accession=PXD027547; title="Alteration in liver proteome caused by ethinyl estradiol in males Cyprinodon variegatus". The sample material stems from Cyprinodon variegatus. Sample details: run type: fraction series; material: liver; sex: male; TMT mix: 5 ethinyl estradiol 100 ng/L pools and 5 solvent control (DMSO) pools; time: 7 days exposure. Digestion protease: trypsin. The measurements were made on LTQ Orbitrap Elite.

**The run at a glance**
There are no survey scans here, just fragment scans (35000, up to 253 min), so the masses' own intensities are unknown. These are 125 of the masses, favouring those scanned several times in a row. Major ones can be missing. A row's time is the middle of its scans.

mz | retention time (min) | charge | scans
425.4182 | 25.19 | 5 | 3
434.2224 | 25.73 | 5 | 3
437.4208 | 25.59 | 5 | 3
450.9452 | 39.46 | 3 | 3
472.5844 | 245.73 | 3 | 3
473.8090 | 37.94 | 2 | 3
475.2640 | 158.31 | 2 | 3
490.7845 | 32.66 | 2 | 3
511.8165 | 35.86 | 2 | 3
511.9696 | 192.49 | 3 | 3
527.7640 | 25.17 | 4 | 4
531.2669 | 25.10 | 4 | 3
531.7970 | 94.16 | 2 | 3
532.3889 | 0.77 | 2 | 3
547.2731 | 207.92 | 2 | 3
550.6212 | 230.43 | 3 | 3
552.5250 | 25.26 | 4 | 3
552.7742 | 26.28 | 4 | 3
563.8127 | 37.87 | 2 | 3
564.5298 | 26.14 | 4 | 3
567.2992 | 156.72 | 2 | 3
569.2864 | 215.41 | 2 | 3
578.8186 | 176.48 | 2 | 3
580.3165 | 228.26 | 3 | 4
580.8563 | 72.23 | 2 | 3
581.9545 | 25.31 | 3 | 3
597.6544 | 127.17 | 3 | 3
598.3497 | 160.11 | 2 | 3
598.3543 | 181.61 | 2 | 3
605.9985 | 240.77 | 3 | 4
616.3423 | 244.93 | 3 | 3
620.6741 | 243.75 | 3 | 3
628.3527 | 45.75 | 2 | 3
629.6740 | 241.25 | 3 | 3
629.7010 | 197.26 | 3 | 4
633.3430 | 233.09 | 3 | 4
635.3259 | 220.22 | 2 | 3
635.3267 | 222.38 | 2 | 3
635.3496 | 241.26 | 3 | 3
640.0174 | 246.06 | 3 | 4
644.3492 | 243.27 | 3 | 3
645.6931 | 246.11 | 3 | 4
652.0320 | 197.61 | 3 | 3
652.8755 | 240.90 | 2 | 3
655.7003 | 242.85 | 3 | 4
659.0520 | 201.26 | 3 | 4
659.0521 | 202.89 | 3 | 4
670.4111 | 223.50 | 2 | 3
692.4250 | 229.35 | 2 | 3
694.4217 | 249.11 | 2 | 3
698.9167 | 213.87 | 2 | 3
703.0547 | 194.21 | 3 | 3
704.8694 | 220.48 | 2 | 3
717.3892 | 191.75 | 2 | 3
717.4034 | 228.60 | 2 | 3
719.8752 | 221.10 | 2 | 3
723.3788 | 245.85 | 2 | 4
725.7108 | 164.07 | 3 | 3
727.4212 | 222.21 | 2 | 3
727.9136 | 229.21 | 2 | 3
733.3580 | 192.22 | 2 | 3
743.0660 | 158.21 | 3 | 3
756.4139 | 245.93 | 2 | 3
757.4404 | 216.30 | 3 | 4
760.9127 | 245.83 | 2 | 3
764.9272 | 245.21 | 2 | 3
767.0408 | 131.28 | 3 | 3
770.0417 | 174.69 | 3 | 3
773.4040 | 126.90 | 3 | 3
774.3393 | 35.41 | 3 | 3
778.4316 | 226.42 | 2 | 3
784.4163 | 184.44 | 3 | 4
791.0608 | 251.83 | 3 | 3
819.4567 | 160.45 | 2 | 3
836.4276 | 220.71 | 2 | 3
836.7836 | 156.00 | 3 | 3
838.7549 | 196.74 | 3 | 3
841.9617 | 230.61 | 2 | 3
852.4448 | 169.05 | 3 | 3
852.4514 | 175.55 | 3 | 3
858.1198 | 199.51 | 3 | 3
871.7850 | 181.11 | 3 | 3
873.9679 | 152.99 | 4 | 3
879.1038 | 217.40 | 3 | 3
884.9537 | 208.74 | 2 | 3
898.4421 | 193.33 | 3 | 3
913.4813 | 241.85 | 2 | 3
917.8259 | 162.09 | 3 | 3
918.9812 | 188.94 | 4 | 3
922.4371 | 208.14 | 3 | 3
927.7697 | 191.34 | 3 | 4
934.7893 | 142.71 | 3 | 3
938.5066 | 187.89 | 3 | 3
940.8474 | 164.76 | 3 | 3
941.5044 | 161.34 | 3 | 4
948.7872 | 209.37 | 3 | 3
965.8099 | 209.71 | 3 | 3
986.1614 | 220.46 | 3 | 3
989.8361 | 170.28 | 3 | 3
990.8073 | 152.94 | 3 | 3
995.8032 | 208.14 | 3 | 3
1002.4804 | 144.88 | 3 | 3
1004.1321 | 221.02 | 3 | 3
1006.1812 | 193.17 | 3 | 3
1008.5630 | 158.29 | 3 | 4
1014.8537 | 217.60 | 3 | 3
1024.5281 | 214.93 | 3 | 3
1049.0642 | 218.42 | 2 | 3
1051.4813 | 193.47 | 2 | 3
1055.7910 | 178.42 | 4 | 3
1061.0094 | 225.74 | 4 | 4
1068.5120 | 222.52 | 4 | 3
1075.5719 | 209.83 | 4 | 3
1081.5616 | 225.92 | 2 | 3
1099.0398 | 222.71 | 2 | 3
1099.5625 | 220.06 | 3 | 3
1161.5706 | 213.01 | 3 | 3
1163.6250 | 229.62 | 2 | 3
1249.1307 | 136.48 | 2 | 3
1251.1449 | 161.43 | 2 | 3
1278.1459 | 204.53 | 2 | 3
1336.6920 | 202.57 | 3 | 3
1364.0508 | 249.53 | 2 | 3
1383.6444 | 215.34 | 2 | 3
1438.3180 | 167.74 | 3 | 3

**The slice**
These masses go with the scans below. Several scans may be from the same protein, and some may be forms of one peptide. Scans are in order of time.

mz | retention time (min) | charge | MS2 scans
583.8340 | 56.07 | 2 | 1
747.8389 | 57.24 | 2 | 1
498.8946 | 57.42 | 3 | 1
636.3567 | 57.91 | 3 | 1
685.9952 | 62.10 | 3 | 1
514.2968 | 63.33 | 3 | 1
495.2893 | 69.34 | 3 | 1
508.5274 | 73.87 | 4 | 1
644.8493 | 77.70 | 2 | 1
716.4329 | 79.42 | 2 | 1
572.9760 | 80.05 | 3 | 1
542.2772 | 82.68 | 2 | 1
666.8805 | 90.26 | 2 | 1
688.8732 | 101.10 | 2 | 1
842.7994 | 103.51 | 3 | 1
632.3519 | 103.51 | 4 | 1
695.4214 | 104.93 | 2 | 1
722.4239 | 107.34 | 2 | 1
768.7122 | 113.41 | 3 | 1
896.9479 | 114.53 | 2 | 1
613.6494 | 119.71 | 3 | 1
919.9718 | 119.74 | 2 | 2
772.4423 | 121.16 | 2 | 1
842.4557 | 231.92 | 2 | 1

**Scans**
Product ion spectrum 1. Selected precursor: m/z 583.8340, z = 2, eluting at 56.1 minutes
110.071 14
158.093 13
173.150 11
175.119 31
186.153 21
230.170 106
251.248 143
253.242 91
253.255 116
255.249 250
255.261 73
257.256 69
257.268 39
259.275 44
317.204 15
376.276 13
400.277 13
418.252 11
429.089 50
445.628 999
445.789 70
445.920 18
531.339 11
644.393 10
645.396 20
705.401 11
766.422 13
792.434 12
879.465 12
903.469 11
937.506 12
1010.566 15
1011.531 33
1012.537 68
Top hit: (tmt)-STISSSSIR
Assignment confidence: 0.90
Other possibilities: -
From: Keratin 4 (A0A3Q2EHD2) (or a close relative)
Identified fragments:
158.093	y1-NH3
175.119	y1
230.170	tag ion
317.204	b1
418.252	b2
531.339	b3
705.401	b5
792.434	b6
879.465	b7

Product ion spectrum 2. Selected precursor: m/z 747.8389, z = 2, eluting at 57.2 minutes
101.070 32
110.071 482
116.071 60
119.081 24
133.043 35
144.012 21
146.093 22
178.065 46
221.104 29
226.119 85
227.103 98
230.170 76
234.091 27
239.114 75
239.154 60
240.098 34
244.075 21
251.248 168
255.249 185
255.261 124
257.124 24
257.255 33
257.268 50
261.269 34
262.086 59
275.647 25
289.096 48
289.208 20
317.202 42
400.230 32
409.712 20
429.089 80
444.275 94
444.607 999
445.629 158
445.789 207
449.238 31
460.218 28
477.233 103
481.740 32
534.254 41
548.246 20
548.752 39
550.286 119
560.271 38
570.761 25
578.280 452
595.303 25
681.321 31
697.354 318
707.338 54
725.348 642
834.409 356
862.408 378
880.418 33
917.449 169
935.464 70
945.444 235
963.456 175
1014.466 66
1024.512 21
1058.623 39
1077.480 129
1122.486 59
Top hit: (tmt)-SC(cam)TFHTC(cam)QQP
Assignment confidence: 0.99
Other possibilities: -
From: Serotransferrin (A0A3Q2DRA0)
Identified fragments:
101.070	immonium Q
110.071	immonium H
116.071	y1
133.043	immonium C(cam)
226.119	y2-H2O
227.103	y2-NH3
230.170	tag ion
289.208	a1
317.202	b1
449.238	a2
477.233	b2
550.286	a3
560.271	b3-H2O
578.280	b3
697.354	a4
707.338	b4-H2O
725.348	b4
834.409	a5
862.408	b5
935.464	a6
945.444	b6-H2O
963.456	b6

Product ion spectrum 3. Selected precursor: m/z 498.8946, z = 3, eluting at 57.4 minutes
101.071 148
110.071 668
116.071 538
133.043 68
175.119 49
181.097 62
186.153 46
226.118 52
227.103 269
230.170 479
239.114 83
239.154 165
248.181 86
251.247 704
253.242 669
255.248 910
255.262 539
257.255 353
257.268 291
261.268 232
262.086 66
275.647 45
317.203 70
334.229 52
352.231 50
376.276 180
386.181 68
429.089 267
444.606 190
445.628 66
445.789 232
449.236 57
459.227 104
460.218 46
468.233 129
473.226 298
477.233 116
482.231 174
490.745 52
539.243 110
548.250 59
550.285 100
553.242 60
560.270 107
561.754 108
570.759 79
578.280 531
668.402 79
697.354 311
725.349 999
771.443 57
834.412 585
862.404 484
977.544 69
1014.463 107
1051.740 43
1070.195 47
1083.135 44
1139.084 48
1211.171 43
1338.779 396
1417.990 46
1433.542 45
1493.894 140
The same neutral mass as scan 2, in a different charge state and at about the same time. The peaks in common include that scan's b1, b2, b3, b4, b5 and y1.
Top hit: (tmt)-SC(cam)TFHTC(cam)QQP
Assignment confidence: 0.99
Other possibilities: -
From: Serotransferrin (A0A3Q2DRA0)
Identified fragments:
101.071	immonium Q
110.071	immonium H
116.071	y1
133.043	immonium C(cam)
226.118	y2-H2O
227.103	y2-NH3
230.170	tag ion
317.203	b1
386.181	internal-TFH
449.236	a2
459.227	b2-H2O
473.226	b6-H2O^2
477.233	b2
482.231	b6^2
550.285	a3
553.242	b7-H2O^2
560.270	b3-H2O
578.280	b3
697.354	a4
725.349	b4
834.412	a5
862.404	b5

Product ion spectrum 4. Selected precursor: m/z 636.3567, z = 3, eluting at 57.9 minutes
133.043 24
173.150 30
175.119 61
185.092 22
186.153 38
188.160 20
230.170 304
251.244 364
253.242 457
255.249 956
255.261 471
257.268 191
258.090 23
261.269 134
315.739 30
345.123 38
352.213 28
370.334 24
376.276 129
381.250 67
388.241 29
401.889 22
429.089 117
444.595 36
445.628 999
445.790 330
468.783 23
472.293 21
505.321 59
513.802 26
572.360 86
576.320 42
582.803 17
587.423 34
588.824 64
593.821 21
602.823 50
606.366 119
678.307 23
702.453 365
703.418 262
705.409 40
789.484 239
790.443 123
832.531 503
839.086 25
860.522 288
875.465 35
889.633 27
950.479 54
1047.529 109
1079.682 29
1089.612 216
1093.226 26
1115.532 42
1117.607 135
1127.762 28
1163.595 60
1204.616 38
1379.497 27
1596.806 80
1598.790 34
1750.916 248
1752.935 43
Top hit: (tmt)-K(tmt)DSAPC(cam)SPTEK(tmt)
Assignment confidence: 0.99
Other possibilities: -
From: Vacuolar protein sorting 13 homolog C (A0A3Q2C888)
Identified fragments:
133.043	immonium C(cam)
230.170	tag ion
345.123	internal-PC(cam)S
352.213	y4^2
376.276	y1
505.321	y2
587.423	b1
593.821	b7-H2O^2
602.823	b7^2
606.366	y3
702.453	b2
703.418	y4
789.484	b3
790.443	y5
832.531	a4
860.522	b4
950.479	y6
1047.529	y7
1089.612	a6
1117.607	b6

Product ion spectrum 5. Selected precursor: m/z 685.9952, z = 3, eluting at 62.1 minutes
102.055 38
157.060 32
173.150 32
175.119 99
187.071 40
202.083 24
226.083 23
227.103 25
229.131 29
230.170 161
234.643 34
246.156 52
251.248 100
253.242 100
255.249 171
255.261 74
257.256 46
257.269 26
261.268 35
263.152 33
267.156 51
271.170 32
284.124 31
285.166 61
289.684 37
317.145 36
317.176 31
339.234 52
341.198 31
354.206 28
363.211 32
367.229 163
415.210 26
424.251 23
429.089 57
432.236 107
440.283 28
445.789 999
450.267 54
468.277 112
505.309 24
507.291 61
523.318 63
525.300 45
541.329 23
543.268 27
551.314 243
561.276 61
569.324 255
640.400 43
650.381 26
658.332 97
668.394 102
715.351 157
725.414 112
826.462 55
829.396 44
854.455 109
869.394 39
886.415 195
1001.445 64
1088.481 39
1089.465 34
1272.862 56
Top hit: (tmt)-HTTVGENSDGNGPEWAR
Assignment confidence: 0.99
Other possibilities: -
From: Serotransferrin (A0A3Q2DRA0)
Identified fragments:
102.055	immonium E
175.119	y1
187.071	internal-GE
202.083	internal-NS
227.103	internal-PE
229.131	y2-NH3
230.170	tag ion
234.643	b2^2
246.156	y2
284.124	internal-GPE
285.166	b3^2
339.234	a1
354.206	b5-H2O^2
363.211	b5^2
367.229	b1
432.236	y3
440.283	a2
450.267	b2-H2O
468.277	b2
541.329	a3
543.268	y4-H2O
551.314	b3-H2O
561.276	y4
569.324	b3
640.400	a4
650.381	b4-H2O
658.332	y5
668.394	b4
715.351	y6
725.414	b5
826.462	a6
829.396	y7
854.455	b6
869.394	y8-NH3
886.415	y8
1001.445	y9
1088.481	y10

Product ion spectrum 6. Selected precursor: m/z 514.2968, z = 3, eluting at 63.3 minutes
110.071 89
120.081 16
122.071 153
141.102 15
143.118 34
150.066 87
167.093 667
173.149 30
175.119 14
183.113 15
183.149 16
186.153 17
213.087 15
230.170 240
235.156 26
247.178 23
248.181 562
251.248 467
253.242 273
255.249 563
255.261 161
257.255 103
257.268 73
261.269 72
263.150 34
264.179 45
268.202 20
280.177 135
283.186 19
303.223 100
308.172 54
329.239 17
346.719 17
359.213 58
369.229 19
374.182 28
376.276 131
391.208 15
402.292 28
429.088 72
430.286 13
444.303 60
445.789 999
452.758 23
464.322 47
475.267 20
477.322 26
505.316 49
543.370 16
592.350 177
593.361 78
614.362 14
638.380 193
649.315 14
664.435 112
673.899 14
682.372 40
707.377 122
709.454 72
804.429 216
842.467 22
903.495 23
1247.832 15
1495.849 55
Top hit: (tmt)-H(cam)LTVPDSEK(tmt)
Assignment confidence: 0.40
Other possibilities: -
From: Serotransferrin (A0A3Q2DRA0), if the peptide is right
Identified fragments:
110.071	immonium H
230.170	tag ion
369.229	b4^2
376.276	y1
475.267	b6^2
505.316	y2
592.350	y3
638.380	b3
707.377	y4
804.429	y5
903.495	y6

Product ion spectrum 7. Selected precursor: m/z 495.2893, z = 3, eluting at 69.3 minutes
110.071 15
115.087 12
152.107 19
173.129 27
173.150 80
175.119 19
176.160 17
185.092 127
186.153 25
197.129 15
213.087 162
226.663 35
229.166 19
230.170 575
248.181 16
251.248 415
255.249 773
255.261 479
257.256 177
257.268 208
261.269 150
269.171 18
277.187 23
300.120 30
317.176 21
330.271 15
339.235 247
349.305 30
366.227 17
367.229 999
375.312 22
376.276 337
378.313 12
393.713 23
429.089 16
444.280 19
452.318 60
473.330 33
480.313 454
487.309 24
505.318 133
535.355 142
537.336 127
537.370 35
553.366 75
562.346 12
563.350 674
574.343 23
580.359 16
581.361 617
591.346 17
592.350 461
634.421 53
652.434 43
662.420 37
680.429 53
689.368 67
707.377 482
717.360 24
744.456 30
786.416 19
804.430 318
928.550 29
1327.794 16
Top hit: (tmt)-HLTVPDSEK(tmt)
Assignment confidence: 0.99
Other possibilities: -
From: Serotransferrin (A0A3Q2DRA0)
Identified fragments:
110.071	immonium H
185.092	internal-PD-CO
197.129	internal-VP
213.087	internal-PD
230.170	tag ion
300.120	internal-PDS
339.235	a1
367.229	b1
376.276	y1
393.713	y5-H2O^2
452.318	a2
480.313	b2
487.309	y2-H2O
505.318	y2
553.366	a3
563.350	b3-H2O
574.343	y3-H2O
581.361	b3
592.350	y3
652.434	a4
662.420	b4-H2O
680.429	b4
689.368	y4-H2O
707.377	y4
786.416	y5-H2O
804.430	y5

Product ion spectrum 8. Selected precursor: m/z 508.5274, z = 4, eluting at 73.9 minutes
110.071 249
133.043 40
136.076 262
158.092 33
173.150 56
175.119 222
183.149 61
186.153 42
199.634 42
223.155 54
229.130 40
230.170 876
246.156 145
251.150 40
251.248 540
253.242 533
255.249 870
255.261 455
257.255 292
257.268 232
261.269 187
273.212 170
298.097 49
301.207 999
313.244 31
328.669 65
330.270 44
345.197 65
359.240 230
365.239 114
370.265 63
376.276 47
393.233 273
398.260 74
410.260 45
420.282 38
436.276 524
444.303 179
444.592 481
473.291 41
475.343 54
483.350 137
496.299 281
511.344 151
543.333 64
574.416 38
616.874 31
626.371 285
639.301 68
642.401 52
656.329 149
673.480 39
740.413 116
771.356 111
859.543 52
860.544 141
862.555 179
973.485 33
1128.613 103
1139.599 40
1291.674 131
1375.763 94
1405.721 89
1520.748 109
Top hit: (tmt)-APIDNYK(tmt)DC(cam)HLAR
Assignment confidence: 0.99
Other possibilities: -
From: Serotransferrin (A0A3Q2DRA0)
Identified fragments:
110.071	immonium H
133.043	immonium C(cam)
136.076	immonium Y
158.092	y1-NH3
175.119	y1
229.130	y2-NH3
230.170	tag ion
246.156	y2
273.212	a1
301.207	b1
328.669	y5^2
359.240	y3
370.265	a2
398.260	b2
483.350	a3
496.299	y4
511.344	b3
626.371	b4
639.301	y5-NH3
656.329	y5
740.413	b5
771.356	y6
1128.613	y7
1291.674	y8
1375.763	b8
1405.721	y9
1520.748	y10

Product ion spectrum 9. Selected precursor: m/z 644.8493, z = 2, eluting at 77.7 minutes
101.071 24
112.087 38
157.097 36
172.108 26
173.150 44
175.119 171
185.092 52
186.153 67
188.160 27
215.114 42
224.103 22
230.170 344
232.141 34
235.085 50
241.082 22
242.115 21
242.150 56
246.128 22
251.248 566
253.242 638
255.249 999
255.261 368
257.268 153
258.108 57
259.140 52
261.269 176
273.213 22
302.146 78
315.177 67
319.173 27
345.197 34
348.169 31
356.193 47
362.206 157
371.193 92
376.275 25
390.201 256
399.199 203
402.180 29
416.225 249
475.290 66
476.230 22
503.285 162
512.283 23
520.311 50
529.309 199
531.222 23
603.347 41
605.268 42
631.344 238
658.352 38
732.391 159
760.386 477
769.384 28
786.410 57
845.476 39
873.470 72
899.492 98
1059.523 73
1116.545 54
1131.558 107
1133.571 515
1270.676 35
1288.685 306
Top hit: (tmt)-C(cam)LQEIPSGR
Assignment confidence: 0.99
Other possibilities: -
From: Serotransferrin (A0A3Q2DRA0)
Identified fragments:
101.071	immonium Q
112.087	immonium R-NH3
175.119	y1
215.114	y2-NH3
224.103	internal-PSG-H2O
230.170	tag ion
232.141	y2
242.115	internal-PSG
302.146	y3-NH3
319.173	y3
362.206	a1
371.193	internal-LQE
390.201	b1
399.199	y4-NH3
416.225	y4
475.290	a2
503.285	b2
512.283	y5-NH3
529.309	y5
603.347	a3
631.344	b3
658.352	y6
732.391	a4
760.386	b4
769.384	y7-NH3
786.410	y7
845.476	a5
873.470	b5
899.492	y8
1288.685	precursor

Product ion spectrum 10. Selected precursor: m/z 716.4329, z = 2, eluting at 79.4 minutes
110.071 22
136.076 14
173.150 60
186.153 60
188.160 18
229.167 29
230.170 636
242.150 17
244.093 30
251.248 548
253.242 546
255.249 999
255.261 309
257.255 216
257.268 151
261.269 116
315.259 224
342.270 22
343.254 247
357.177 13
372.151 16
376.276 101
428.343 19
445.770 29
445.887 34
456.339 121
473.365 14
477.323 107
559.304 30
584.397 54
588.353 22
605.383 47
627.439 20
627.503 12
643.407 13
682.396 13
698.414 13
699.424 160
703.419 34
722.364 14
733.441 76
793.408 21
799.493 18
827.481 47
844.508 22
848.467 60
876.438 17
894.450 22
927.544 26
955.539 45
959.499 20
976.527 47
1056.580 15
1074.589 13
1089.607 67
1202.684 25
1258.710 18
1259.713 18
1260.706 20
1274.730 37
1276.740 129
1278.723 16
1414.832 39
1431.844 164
Top hit: (tmt)-ILQDQQTK(tmt)
Assignment confidence: 0.99
Other possibilities: -
From: Serotransferrin (A0A3Q2DRA0)
Identified fragments:
230.170	tag ion
315.259	a1
343.254	b1
357.177	internal-LQD
372.151	internal-QDQ
376.276	y1
428.343	a2
456.339	b2
477.323	y2
584.397	b3
588.353	y3-NH3
605.383	y3
682.396	b4-NH3
699.424	b4
733.441	y4
799.493	a5
827.481	b5
848.467	y5
927.544	a6
955.539	b6
959.499	y6-NH3
976.527	y6
1056.580	b7
1089.607	y7
Looks chimeric with: (tmt)-ASGNYATVISHNPETK(tmt)/3 at m/z 716.39, with b4 559.304, y4 703.419, b5 722.364, b6 793.408, b7 894.450

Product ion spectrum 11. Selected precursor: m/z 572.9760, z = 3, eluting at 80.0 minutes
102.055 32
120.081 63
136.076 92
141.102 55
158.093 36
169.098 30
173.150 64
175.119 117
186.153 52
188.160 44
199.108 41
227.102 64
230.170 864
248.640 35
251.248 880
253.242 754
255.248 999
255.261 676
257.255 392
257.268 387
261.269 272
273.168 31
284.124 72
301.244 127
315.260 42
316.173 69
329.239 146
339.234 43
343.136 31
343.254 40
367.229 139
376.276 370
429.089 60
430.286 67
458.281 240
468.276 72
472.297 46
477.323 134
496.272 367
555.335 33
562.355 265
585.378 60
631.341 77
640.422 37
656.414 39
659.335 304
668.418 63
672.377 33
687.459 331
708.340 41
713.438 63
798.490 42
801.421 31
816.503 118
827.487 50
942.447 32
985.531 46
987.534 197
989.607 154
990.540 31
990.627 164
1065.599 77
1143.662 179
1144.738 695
Top hit: (tmt)-HEYPEGNVWK(tmt)
Assignment confidence: 0.99
Other possibilities: -
From: Mitochondrial enolase superfamily member 1 (A0A3Q2DPB8)
Identified fragments:
102.055	immonium E
136.076	immonium Y
230.170	tag ion
248.640	b2^2
273.168	y2-NH3^2
339.234	a1
367.229	b1
376.276	y1
468.276	a2
496.272	b2
562.355	y2
631.341	a3
659.335	b3
942.447	b6

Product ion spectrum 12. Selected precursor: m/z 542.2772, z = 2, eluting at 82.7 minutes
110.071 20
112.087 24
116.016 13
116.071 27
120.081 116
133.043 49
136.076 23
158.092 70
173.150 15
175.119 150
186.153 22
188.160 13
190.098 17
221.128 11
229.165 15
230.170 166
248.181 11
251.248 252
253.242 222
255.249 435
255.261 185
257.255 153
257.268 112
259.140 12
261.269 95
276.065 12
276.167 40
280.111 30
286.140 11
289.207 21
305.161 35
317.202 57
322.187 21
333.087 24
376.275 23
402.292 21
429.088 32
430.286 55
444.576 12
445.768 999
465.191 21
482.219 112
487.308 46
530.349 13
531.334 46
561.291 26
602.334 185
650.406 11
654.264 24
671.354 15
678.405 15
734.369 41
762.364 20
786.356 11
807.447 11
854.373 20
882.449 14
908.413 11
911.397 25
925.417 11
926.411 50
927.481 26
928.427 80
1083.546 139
Top hit: (tmt)-SLGDC(cam)FR
Assignment confidence: 0.85
Other possibilities: -
From: Mitochondrial 2-oxodicarboxylate carrier (A0A3Q2C8P1)
Identified fragments:
112.087	immonium R-NH3
120.081	immonium F
133.043	immonium C(cam)
158.092	y1-NH3
175.119	y1
230.170	tag ion
286.140	internal-LGD
289.207	a1
305.161	y2-NH3
317.202	b1
322.187	y2
333.087	internal-GDC(cam)
402.292	a2
430.286	b2
465.191	y3-NH3
482.219	y3
487.308	b3
602.334	b4
654.264	y5
734.369	a5
762.364	b5
1083.546	precursor

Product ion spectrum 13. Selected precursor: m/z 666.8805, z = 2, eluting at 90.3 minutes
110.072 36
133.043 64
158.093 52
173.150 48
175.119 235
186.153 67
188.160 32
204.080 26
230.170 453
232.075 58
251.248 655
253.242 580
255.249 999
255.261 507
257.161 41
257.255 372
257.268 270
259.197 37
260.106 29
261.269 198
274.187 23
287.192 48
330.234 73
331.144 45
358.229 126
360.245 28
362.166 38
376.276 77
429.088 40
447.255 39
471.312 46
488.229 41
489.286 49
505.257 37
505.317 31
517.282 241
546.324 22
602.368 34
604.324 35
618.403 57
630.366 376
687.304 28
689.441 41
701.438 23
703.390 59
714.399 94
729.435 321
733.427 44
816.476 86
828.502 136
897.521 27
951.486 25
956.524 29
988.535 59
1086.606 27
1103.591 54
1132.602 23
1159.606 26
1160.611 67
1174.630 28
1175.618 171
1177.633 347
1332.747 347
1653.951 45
Top hit: (tmt)-GTEIVVC(cam)AVR
Assignment confidence: 0.99
Other possibilities: -
From: Mitochondrial enolase superfamily member 1 (A0A3Q2DPB8)
Identified fragments:
133.043	immonium C(cam)
158.093	y1-NH3
175.119	y1
230.170	tag ion
257.161	y2-NH3
259.197	a1
274.187	y2
287.192	b1
331.144	internal-VC(cam)A
360.245	a2
488.229	y4-NH3
489.286	a3
505.257	y4
517.282	b3
602.368	a4
604.324	y5
630.366	b4
701.438	a5
703.390	y6
729.435	b5
816.476	y7
828.502	b6
988.535	b7
1332.747	precursor

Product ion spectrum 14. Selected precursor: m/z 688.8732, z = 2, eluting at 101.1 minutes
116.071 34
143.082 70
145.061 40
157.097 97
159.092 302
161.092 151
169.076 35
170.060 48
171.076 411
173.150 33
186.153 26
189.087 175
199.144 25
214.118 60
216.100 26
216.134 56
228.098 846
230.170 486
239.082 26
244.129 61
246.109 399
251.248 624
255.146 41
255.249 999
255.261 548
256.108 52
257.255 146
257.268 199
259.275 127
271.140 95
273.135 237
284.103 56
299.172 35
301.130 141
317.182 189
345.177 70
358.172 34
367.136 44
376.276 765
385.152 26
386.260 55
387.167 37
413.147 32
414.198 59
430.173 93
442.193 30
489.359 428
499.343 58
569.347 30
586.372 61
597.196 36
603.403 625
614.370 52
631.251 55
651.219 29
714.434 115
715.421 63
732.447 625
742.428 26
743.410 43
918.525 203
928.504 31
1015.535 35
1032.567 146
Top hit: TSGVNWENLK(tmt)
Assignment confidence: 0.99
Other possibilities: -
From: Serotransferrin (A0A3Q2DRA0)
Identified fragments:
145.061	internal-SG
157.097	internal-GV
159.092	immonium W
161.092	a2
171.076	b2-H2O
189.087	b2
214.118	internal-VN
228.098	b3-H2O
230.170	tag ion
244.129	internal-SGV
246.109	b3
271.140	internal-GVN
273.135	internal-NW-CO
301.130	internal-NW
317.182	a4
345.177	b4
358.172	internal-SGVN
376.276	y1
430.173	internal-NWE
442.193	b5-NH3
489.359	y2
586.372	y3-NH3
603.403	y3
714.434	y4-H2O
715.421	y4-NH3
732.447	y4
918.525	y5
1015.535	y6-NH3
1032.567	y6

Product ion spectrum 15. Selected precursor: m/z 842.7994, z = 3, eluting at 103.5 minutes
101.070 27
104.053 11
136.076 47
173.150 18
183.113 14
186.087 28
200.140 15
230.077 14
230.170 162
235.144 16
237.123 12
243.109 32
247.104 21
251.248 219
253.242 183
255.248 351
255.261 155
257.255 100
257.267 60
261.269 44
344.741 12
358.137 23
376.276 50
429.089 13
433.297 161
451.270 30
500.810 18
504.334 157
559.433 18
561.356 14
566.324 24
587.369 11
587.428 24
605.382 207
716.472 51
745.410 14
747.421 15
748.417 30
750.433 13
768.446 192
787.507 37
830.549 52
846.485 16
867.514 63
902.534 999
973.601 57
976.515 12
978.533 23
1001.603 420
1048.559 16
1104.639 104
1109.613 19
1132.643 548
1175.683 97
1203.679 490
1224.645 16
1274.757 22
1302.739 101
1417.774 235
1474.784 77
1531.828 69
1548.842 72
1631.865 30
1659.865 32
Top hit: (tmt)-K(tmt)EADVMAVDGGQVYTAGK(tmt)
Assignment confidence: 0.99
Other possibilities: -
From: Serotransferrin (A0A3Q2DRA0)
Identified fragments:
101.070	immonium Q
104.053	immonium M
136.076	immonium Y
186.087	internal-GQ
230.077	internal-DGG
230.170	tag ion
243.109	internal-GGQ
358.137	internal-DGGQ
376.276	y1
433.297	y2
504.334	y3
559.433	a1
587.369	y4-H2O
587.428	b1
605.382	y4
716.472	b2
750.433	y5-H2O
768.446	y5
787.507	b3
867.514	y6
902.534	b4
1001.603	b5
1109.613	y9
1132.643	b6
1175.683	a7
1203.679	b7
1224.645	y10
1274.757	a8
1302.739	b8
1417.774	b9
1474.784	b10
1531.828	b11
1659.865	b12

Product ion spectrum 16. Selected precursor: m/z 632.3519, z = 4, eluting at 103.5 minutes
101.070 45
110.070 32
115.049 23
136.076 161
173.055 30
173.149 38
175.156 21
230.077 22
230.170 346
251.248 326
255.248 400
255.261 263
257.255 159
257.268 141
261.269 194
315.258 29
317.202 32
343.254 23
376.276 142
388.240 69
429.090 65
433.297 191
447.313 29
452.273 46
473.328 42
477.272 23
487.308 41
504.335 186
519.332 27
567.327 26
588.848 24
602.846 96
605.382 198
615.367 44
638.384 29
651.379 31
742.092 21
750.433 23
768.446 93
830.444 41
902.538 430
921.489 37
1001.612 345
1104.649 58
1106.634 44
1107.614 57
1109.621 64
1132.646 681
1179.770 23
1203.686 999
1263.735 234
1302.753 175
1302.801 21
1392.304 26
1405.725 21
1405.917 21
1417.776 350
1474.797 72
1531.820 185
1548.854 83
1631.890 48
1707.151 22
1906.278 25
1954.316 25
Same neutral mass as scan 15, at another charge and at about the same time. The peaks in common include that scan's b10, b11, y1, y2, y3, y4, y5 and y9.
Top hit: (tmt)-K(tmt)EADVMAVDGGQVYTAGK(tmt)
Assignment confidence: 0.99
Other possibilities: -
From: Serotransferrin (A0A3Q2DRA0)
Identified fragments:
101.070	immonium Q
115.049	internal-GG
136.076	immonium Y
173.055	internal-DG
230.077	internal-DGG
230.170	tag ion
376.276	y1
433.297	y2
487.308	y3-NH3
504.335	y3
605.382	y4
750.433	y5-H2O
768.446	y5
830.444	b12^2
902.538	b4
1001.612	b5
1104.649	a6
1109.621	y9
1132.646	b6
1203.686	b7
1302.753	b8
1417.776	b9
1474.797	b10
1531.820	b11

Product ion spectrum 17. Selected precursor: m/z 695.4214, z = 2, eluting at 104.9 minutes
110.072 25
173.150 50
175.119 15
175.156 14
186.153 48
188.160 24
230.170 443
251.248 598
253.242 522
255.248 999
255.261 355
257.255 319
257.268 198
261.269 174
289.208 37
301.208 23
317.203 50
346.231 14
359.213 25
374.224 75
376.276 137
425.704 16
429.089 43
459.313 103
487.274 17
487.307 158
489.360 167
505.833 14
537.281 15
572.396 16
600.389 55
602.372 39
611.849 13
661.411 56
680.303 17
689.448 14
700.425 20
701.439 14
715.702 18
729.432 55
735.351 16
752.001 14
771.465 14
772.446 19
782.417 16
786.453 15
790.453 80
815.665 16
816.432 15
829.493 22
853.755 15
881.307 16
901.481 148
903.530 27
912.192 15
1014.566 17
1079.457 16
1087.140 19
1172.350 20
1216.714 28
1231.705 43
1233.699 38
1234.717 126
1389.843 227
Top hit: (tmt)-SGLIEGDLK(tmt)
Assignment confidence: 0.99
Other possibilities: -
From: Vacuolar protein sorting 13 homolog C (A0A3Q2C888)
Identified fragments:
230.170	tag ion
289.208	a1
317.203	b1
346.231	a2
374.224	b2
376.276	y1
459.313	a3
487.307	b3
489.360	y2
572.396	a4
600.389	b4
661.411	y4
701.439	a5
729.432	b5
772.446	y5-H2O
786.453	b6
790.453	y5
901.481	b7
903.530	y6
1014.566	b8
1389.843	precursor

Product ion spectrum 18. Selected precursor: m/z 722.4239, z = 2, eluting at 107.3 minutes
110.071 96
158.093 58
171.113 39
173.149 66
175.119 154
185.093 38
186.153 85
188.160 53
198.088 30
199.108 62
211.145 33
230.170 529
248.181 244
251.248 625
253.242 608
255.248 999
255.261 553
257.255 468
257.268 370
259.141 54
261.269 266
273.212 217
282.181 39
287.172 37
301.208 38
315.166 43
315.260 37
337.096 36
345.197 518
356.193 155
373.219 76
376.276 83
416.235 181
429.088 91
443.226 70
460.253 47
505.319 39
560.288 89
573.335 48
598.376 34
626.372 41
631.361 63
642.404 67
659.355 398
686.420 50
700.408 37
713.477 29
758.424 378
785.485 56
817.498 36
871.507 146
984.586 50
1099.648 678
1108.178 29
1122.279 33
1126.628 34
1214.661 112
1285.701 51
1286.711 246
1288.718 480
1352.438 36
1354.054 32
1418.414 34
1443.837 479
Top hit: (tmt)-N(deam)GTGVVILSPTR
Assignment confidence: 0.99
Other possibilities: -
From: ATP-dependent RNA helicase (A0A3Q2D929)
Identified fragments:
158.093	y1-NH3
175.119	y1
230.170	tag ion
259.141	y2-NH3
315.166	internal-GTGV
345.197	b1
356.193	y3-NH3
373.219	y3
443.226	y4-NH3
460.253	y4
560.288	b4
573.335	y5
631.361	a5
659.355	b5
686.420	y6
758.424	b6
785.485	y7
871.507	b7
984.586	b8
1099.648	y11
1443.837	precursor

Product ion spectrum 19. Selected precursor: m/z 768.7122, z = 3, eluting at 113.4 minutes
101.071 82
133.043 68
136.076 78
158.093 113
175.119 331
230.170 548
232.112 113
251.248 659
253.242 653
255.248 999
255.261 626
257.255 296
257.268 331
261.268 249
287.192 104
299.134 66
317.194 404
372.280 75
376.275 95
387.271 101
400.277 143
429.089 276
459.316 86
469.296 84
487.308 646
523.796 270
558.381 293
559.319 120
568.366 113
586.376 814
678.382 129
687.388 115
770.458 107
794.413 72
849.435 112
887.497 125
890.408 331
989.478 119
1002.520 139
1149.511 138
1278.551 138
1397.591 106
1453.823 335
Top hit: (tmt)-GISVPSQGAEC(cam)VGNSWEAAR
Assignment confidence: 0.99
Other possibilities: -
From: Spartin (A0A3Q2GHY7)
Identified fragments:
101.071	immonium Q
133.043	immonium C(cam)
158.093	y1-NH3
175.119	y1
230.170	tag ion
287.192	b1
317.194	y3
372.280	a2
400.277	b2
459.316	a3
469.296	b3-H2O
487.308	b3
558.381	a4
568.366	b4-H2O
586.376	b4
770.458	b6
890.408	y8
989.478	y9
1149.511	y10
1278.551	y11

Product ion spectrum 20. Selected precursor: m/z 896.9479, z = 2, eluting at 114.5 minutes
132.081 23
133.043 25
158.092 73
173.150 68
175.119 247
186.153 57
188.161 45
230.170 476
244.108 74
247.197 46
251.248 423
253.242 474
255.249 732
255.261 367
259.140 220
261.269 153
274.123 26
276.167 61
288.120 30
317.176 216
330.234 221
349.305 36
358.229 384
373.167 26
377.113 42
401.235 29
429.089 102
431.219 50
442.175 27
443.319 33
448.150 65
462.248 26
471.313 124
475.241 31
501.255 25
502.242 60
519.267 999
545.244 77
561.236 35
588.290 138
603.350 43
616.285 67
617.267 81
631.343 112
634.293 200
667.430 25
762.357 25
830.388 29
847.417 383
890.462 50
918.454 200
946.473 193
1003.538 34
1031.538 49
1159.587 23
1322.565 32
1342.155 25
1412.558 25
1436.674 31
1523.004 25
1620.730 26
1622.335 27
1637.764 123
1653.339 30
Top hit: (tmt)-QLC(cam)TDALQN(deam)GWTR
Assignment confidence: 0.99
Other possibilities: -
From: Mitochondrial enolase superfamily member 1 (A0A3Q2DPB8)
Identified fragments:
133.043	immonium C(cam)
158.092	y1-NH3
175.119	y1
230.170	tag ion
244.108	internal-GW
259.140	y2-NH3
274.123	internal-LC(cam)
276.167	y2
288.120	internal-TDA
330.234	a1
358.229	b1
373.167	y6-NH3^2
377.113	internal-C(cam)TD
443.319	a2
448.150	internal-C(cam)TDA
462.248	y3
471.313	b2
501.255	y4-H2O
502.242	y4-NH3
519.267	y4
603.350	a3
616.285	y5-H2O
617.267	y5-NH3
631.343	b3
634.293	y5
762.357	y6
830.388	b5-NH3
847.417	b5
890.462	a6
918.454	b6
946.473	y8
1003.538	a7
1031.538	b7
1159.587	b8

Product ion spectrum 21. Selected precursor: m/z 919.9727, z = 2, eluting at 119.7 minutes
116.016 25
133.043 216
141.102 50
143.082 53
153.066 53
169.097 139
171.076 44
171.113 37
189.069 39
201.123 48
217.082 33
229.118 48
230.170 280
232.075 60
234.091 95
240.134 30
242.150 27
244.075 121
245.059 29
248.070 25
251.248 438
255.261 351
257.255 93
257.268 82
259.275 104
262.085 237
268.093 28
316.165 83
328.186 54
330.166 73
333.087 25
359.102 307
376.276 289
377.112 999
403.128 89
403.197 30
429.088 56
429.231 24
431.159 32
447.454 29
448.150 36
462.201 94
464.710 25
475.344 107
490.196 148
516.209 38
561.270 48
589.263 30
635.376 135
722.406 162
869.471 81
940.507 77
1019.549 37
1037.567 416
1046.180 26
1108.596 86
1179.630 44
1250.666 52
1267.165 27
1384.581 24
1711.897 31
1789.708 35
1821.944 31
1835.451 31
Top hit: C(cam)TDLVAAAPAFSC(cam)VK(tmt)
Assignment confidence: 0.99
Other possibilities: -
From: Serotransferrin (A0A3Q2DRA0)
Identified fragments:
133.043	a1
141.102	internal-AP-CO
143.082	internal-AA
169.097	internal-AP
171.113	internal-VA
201.123	internal-DL-CO
217.082	internal-TD
229.118	internal-DL
230.170	tag ion
234.091	a2
240.134	internal-AAP
242.150	internal-VAA
244.075	b2-H2O
248.070	internal-SC(cam)
262.085	b2
316.165	internal-PAF
328.186	internal-DLV
330.166	internal-TDL
359.102	b3-H2O
376.276	y1
377.112	b3
403.197	internal-PAFS
429.231	internal-TDLV
462.201	a4
475.344	y2
490.196	b4
561.270	a5
589.263	b5
635.376	y3
722.406	y4
869.471	y5
940.507	y6
1019.549	y7-H2O
1037.567	y7
1108.596	y8
1179.630	y9
1250.666	y10

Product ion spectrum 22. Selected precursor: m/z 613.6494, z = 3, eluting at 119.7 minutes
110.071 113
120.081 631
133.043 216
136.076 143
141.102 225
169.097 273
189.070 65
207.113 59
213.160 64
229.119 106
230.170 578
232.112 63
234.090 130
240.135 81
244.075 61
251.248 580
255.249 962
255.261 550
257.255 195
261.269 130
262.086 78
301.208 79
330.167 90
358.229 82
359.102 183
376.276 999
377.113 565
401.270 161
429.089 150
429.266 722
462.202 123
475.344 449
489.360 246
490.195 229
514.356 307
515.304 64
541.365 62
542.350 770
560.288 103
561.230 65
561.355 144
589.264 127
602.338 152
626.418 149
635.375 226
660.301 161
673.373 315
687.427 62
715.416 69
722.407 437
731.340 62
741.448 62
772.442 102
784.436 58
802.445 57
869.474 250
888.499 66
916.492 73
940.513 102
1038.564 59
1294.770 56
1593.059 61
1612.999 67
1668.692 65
The same neutral mass as scan 21, in a different charge state and at about the same time. Recurring here: scan 21's b4, b5, y1, y2, y3, y4, y5 and y6.
Top hit: C(cam)TDLVAAAPAFSC(cam)VK(tmt)
Assignment confidence: 0.99
Other possibilities: -
From: Serotransferrin (A0A3Q2DRA0)
Identified fragments:
120.081	immonium F
133.043	a1
230.170	tag ion
234.090	a2
240.135	internal-AAP
244.075	b2-H2O
262.086	b2
330.167	internal-TDL
359.102	b3-H2O
376.276	y1
377.113	b3
462.202	a4
475.344	y2
490.195	b4
589.264	b5
635.375	y3
660.301	b6
722.407	y4
731.340	b7
869.474	y5
940.513	y6

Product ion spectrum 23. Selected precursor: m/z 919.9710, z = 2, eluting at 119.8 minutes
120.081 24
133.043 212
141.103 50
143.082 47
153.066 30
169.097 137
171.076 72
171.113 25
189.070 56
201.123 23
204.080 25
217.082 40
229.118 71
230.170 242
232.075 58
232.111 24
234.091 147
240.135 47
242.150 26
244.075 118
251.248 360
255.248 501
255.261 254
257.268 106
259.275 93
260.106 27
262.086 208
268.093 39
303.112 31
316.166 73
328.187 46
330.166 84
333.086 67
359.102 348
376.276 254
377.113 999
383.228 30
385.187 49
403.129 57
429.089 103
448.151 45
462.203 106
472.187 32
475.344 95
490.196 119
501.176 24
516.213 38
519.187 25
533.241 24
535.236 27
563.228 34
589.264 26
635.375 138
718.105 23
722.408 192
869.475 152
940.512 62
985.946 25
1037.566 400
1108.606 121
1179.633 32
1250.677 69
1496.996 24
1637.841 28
Same neutral mass as scan 22, at another charge and at about the same time. The peaks in common include that scan's b4, b5, y1, y2, y3, y4, y5 and y6.
Top hit: C(cam)TDLVAAAPAFSC(cam)VK(tmt)
Assignment confidence: 0.99
Other possibilities: -
From: Serotransferrin (A0A3Q2DRA0)
Identified fragments:
120.081	immonium F
133.043	a1
141.103	internal-AP-CO
143.082	internal-AA
169.097	internal-AP
171.113	internal-VA
201.123	internal-DL-CO
217.082	internal-TD
229.118	internal-DL
230.170	tag ion
232.111	internal-C(cam)V-CO
234.091	a2
240.135	internal-AAP
242.150	internal-VAA
244.075	b2-H2O
260.106	internal-C(cam)V
262.086	b2
316.166	internal-PAF
328.187	internal-DLV
330.166	internal-TDL
359.102	b3-H2O
376.276	y1
377.113	b3
462.203	a4
472.187	b4-H2O
475.344	y2
490.196	b4
563.228	internal-PAFSC(cam)
589.264	b5
635.375	y3
722.408	y4
869.475	y5
940.512	y6
1037.566	y7
1108.606	y8
1179.633	y9
1250.677	y10

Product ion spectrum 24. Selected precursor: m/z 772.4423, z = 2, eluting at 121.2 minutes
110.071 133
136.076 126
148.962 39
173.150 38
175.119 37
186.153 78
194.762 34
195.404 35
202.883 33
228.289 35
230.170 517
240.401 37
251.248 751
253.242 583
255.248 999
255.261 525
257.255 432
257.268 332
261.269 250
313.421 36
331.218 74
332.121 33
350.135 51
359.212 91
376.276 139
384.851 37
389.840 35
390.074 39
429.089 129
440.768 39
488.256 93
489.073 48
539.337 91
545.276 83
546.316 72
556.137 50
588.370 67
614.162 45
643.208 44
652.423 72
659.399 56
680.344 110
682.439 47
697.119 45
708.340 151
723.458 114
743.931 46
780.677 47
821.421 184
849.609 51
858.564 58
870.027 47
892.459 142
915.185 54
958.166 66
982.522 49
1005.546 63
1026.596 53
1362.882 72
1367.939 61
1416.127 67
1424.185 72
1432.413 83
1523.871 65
Top hit: (tmt)-EEGYLALYK(tmt)
Assignment confidence: 0.99
Other possibilities: -
From: Mitochondrial 2-oxodicarboxylate carrier (A0A3Q2C8P1)
Identified fragments:
136.076	immonium Y
230.170	tag ion
331.218	a1
359.212	b1
376.276	y1
488.256	b2
539.337	y2
545.276	b3
652.423	y3
680.344	a4
708.340	b4
723.458	y4
821.421	b5
892.459	b6
1005.546	b7

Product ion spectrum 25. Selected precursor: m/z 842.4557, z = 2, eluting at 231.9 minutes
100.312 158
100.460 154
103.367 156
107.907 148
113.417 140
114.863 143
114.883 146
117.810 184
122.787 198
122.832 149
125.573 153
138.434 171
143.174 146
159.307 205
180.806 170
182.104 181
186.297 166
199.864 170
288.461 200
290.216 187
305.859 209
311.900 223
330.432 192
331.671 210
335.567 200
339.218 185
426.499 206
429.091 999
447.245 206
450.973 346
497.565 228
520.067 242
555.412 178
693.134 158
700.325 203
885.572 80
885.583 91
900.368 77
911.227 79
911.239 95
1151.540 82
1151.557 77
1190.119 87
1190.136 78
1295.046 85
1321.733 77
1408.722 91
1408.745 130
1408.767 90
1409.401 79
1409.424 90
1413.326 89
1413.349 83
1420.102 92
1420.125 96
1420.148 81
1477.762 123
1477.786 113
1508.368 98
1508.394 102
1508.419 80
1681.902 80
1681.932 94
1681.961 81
Top hit: unassigned

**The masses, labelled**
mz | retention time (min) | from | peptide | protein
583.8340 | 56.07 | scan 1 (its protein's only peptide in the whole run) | (tmt)-STISSSSIR | Keratin 4 (A0A3Q2EHD2) (or a close relative) (rests on one peptide)
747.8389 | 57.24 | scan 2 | (tmt)-SC(cam)TFHTC(cam)QQP | Serotransferrin (A0A3Q2DRA0)
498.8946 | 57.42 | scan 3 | (tmt)-SC(cam)TFHTC(cam)QQP | Serotransferrin (A0A3Q2DRA0)
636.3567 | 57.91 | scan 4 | (tmt)-K(tmt)DSAPC(cam)SPTEK(tmt) | Vacuolar protein sorting 13 homolog C (A0A3Q2C888)
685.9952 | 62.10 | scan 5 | (tmt)-HTTVGENSDGNGPEWAR | Serotransferrin (A0A3Q2DRA0)
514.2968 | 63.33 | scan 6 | (tmt)-H(cam)LTVPDSEK(tmt) (only a guess) | Serotransferrin (A0A3Q2DRA0), if the peptide is right
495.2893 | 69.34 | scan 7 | (tmt)-HLTVPDSEK(tmt) | Serotransferrin (A0A3Q2DRA0)
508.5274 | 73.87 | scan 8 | (tmt)-APIDNYK(tmt)DC(cam)HLAR | Serotransferrin (A0A3Q2DRA0)
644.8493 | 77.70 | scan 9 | (tmt)-C(cam)LQEIPSGR | Serotransferrin (A0A3Q2DRA0)
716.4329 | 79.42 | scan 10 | (tmt)-ILQDQQTK(tmt) | Serotransferrin (A0A3Q2DRA0)
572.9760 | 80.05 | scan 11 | (tmt)-HEYPEGNVWK(tmt) | Mitochondrial enolase superfamily member 1 (A0A3Q2DPB8)
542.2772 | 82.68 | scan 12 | (tmt)-SLGDC(cam)FR | Mitochondrial 2-oxodicarboxylate carrier (A0A3Q2C8P1)
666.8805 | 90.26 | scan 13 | (tmt)-GTEIVVC(cam)AVR | Mitochondrial enolase superfamily member 1 (A0A3Q2DPB8)
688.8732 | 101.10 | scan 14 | TSGVNWENLK(tmt) | Serotransferrin (A0A3Q2DRA0)
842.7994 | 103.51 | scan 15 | (tmt)-K(tmt)EADVMAVDGGQVYTAGK(tmt) | Serotransferrin (A0A3Q2DRA0)
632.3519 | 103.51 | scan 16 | (tmt)-K(tmt)EADVMAVDGGQVYTAGK(tmt) | Serotransferrin (A0A3Q2DRA0)
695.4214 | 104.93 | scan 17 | (tmt)-SGLIEGDLK(tmt) | Vacuolar protein sorting 13 homolog C (A0A3Q2C888)
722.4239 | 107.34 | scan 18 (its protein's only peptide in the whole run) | (tmt)-N(deam)GTGVVILSPTR | ATP-dependent RNA helicase (A0A3Q2D929) (rests on one peptide)
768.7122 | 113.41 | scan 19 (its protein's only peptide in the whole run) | (tmt)-GISVPSQGAEC(cam)VGNSWEAAR | Spartin (A0A3Q2GHY7) (rests on one peptide)
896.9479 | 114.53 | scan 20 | (tmt)-QLC(cam)TDALQN(deam)GWTR | Mitochondrial enolase superfamily member 1 (A0A3Q2DPB8)
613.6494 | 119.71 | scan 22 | C(cam)TDLVAAAPAFSC(cam)VK(tmt) | Serotransferrin (A0A3Q2DRA0)
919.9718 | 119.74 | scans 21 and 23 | C(cam)TDLVAAAPAFSC(cam)VK(tmt) | Serotransferrin (A0A3Q2DRA0)
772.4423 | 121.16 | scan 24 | (tmt)-EEGYLALYK(tmt) | Mitochondrial 2-oxodicarboxylate carrier (A0A3Q2C8P1)
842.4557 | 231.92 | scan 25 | unknown | -

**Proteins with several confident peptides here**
- Scans 2, 3, 5, 7, 8, 9, 10, 14, 15, 16, 21, 22 and 23: 9 peptides of Serotransferrin (A0A3Q2DRA0). These scans cover residues 37-51, 219-227, 240-252, 386-403, 438-447, 543-559, 607-614, 642-650 and 680-689 of its 689 residues. Scan 6 may belong here too.
- Scans 4 and 17: 2 peptides of Vacuolar protein sorting 13 homolog C (A0A3Q2C888). These scans cover residues 96-106 and 2348-2356 of its 2798 residues.
- Scans 11, 13 and 20: 3 peptides of Mitochondrial enolase superfamily member 1 (A0A3Q2DPB8). These scans cover residues 58-67, 203-215 and 423-432 of its 437 residues.
- Scans 12 and 24: 2 peptides of Mitochondrial 2-oxodicarboxylate carrier (A0A3Q2C8P1). These scans cover residues 53-59 and 258-266 of its 297 residues.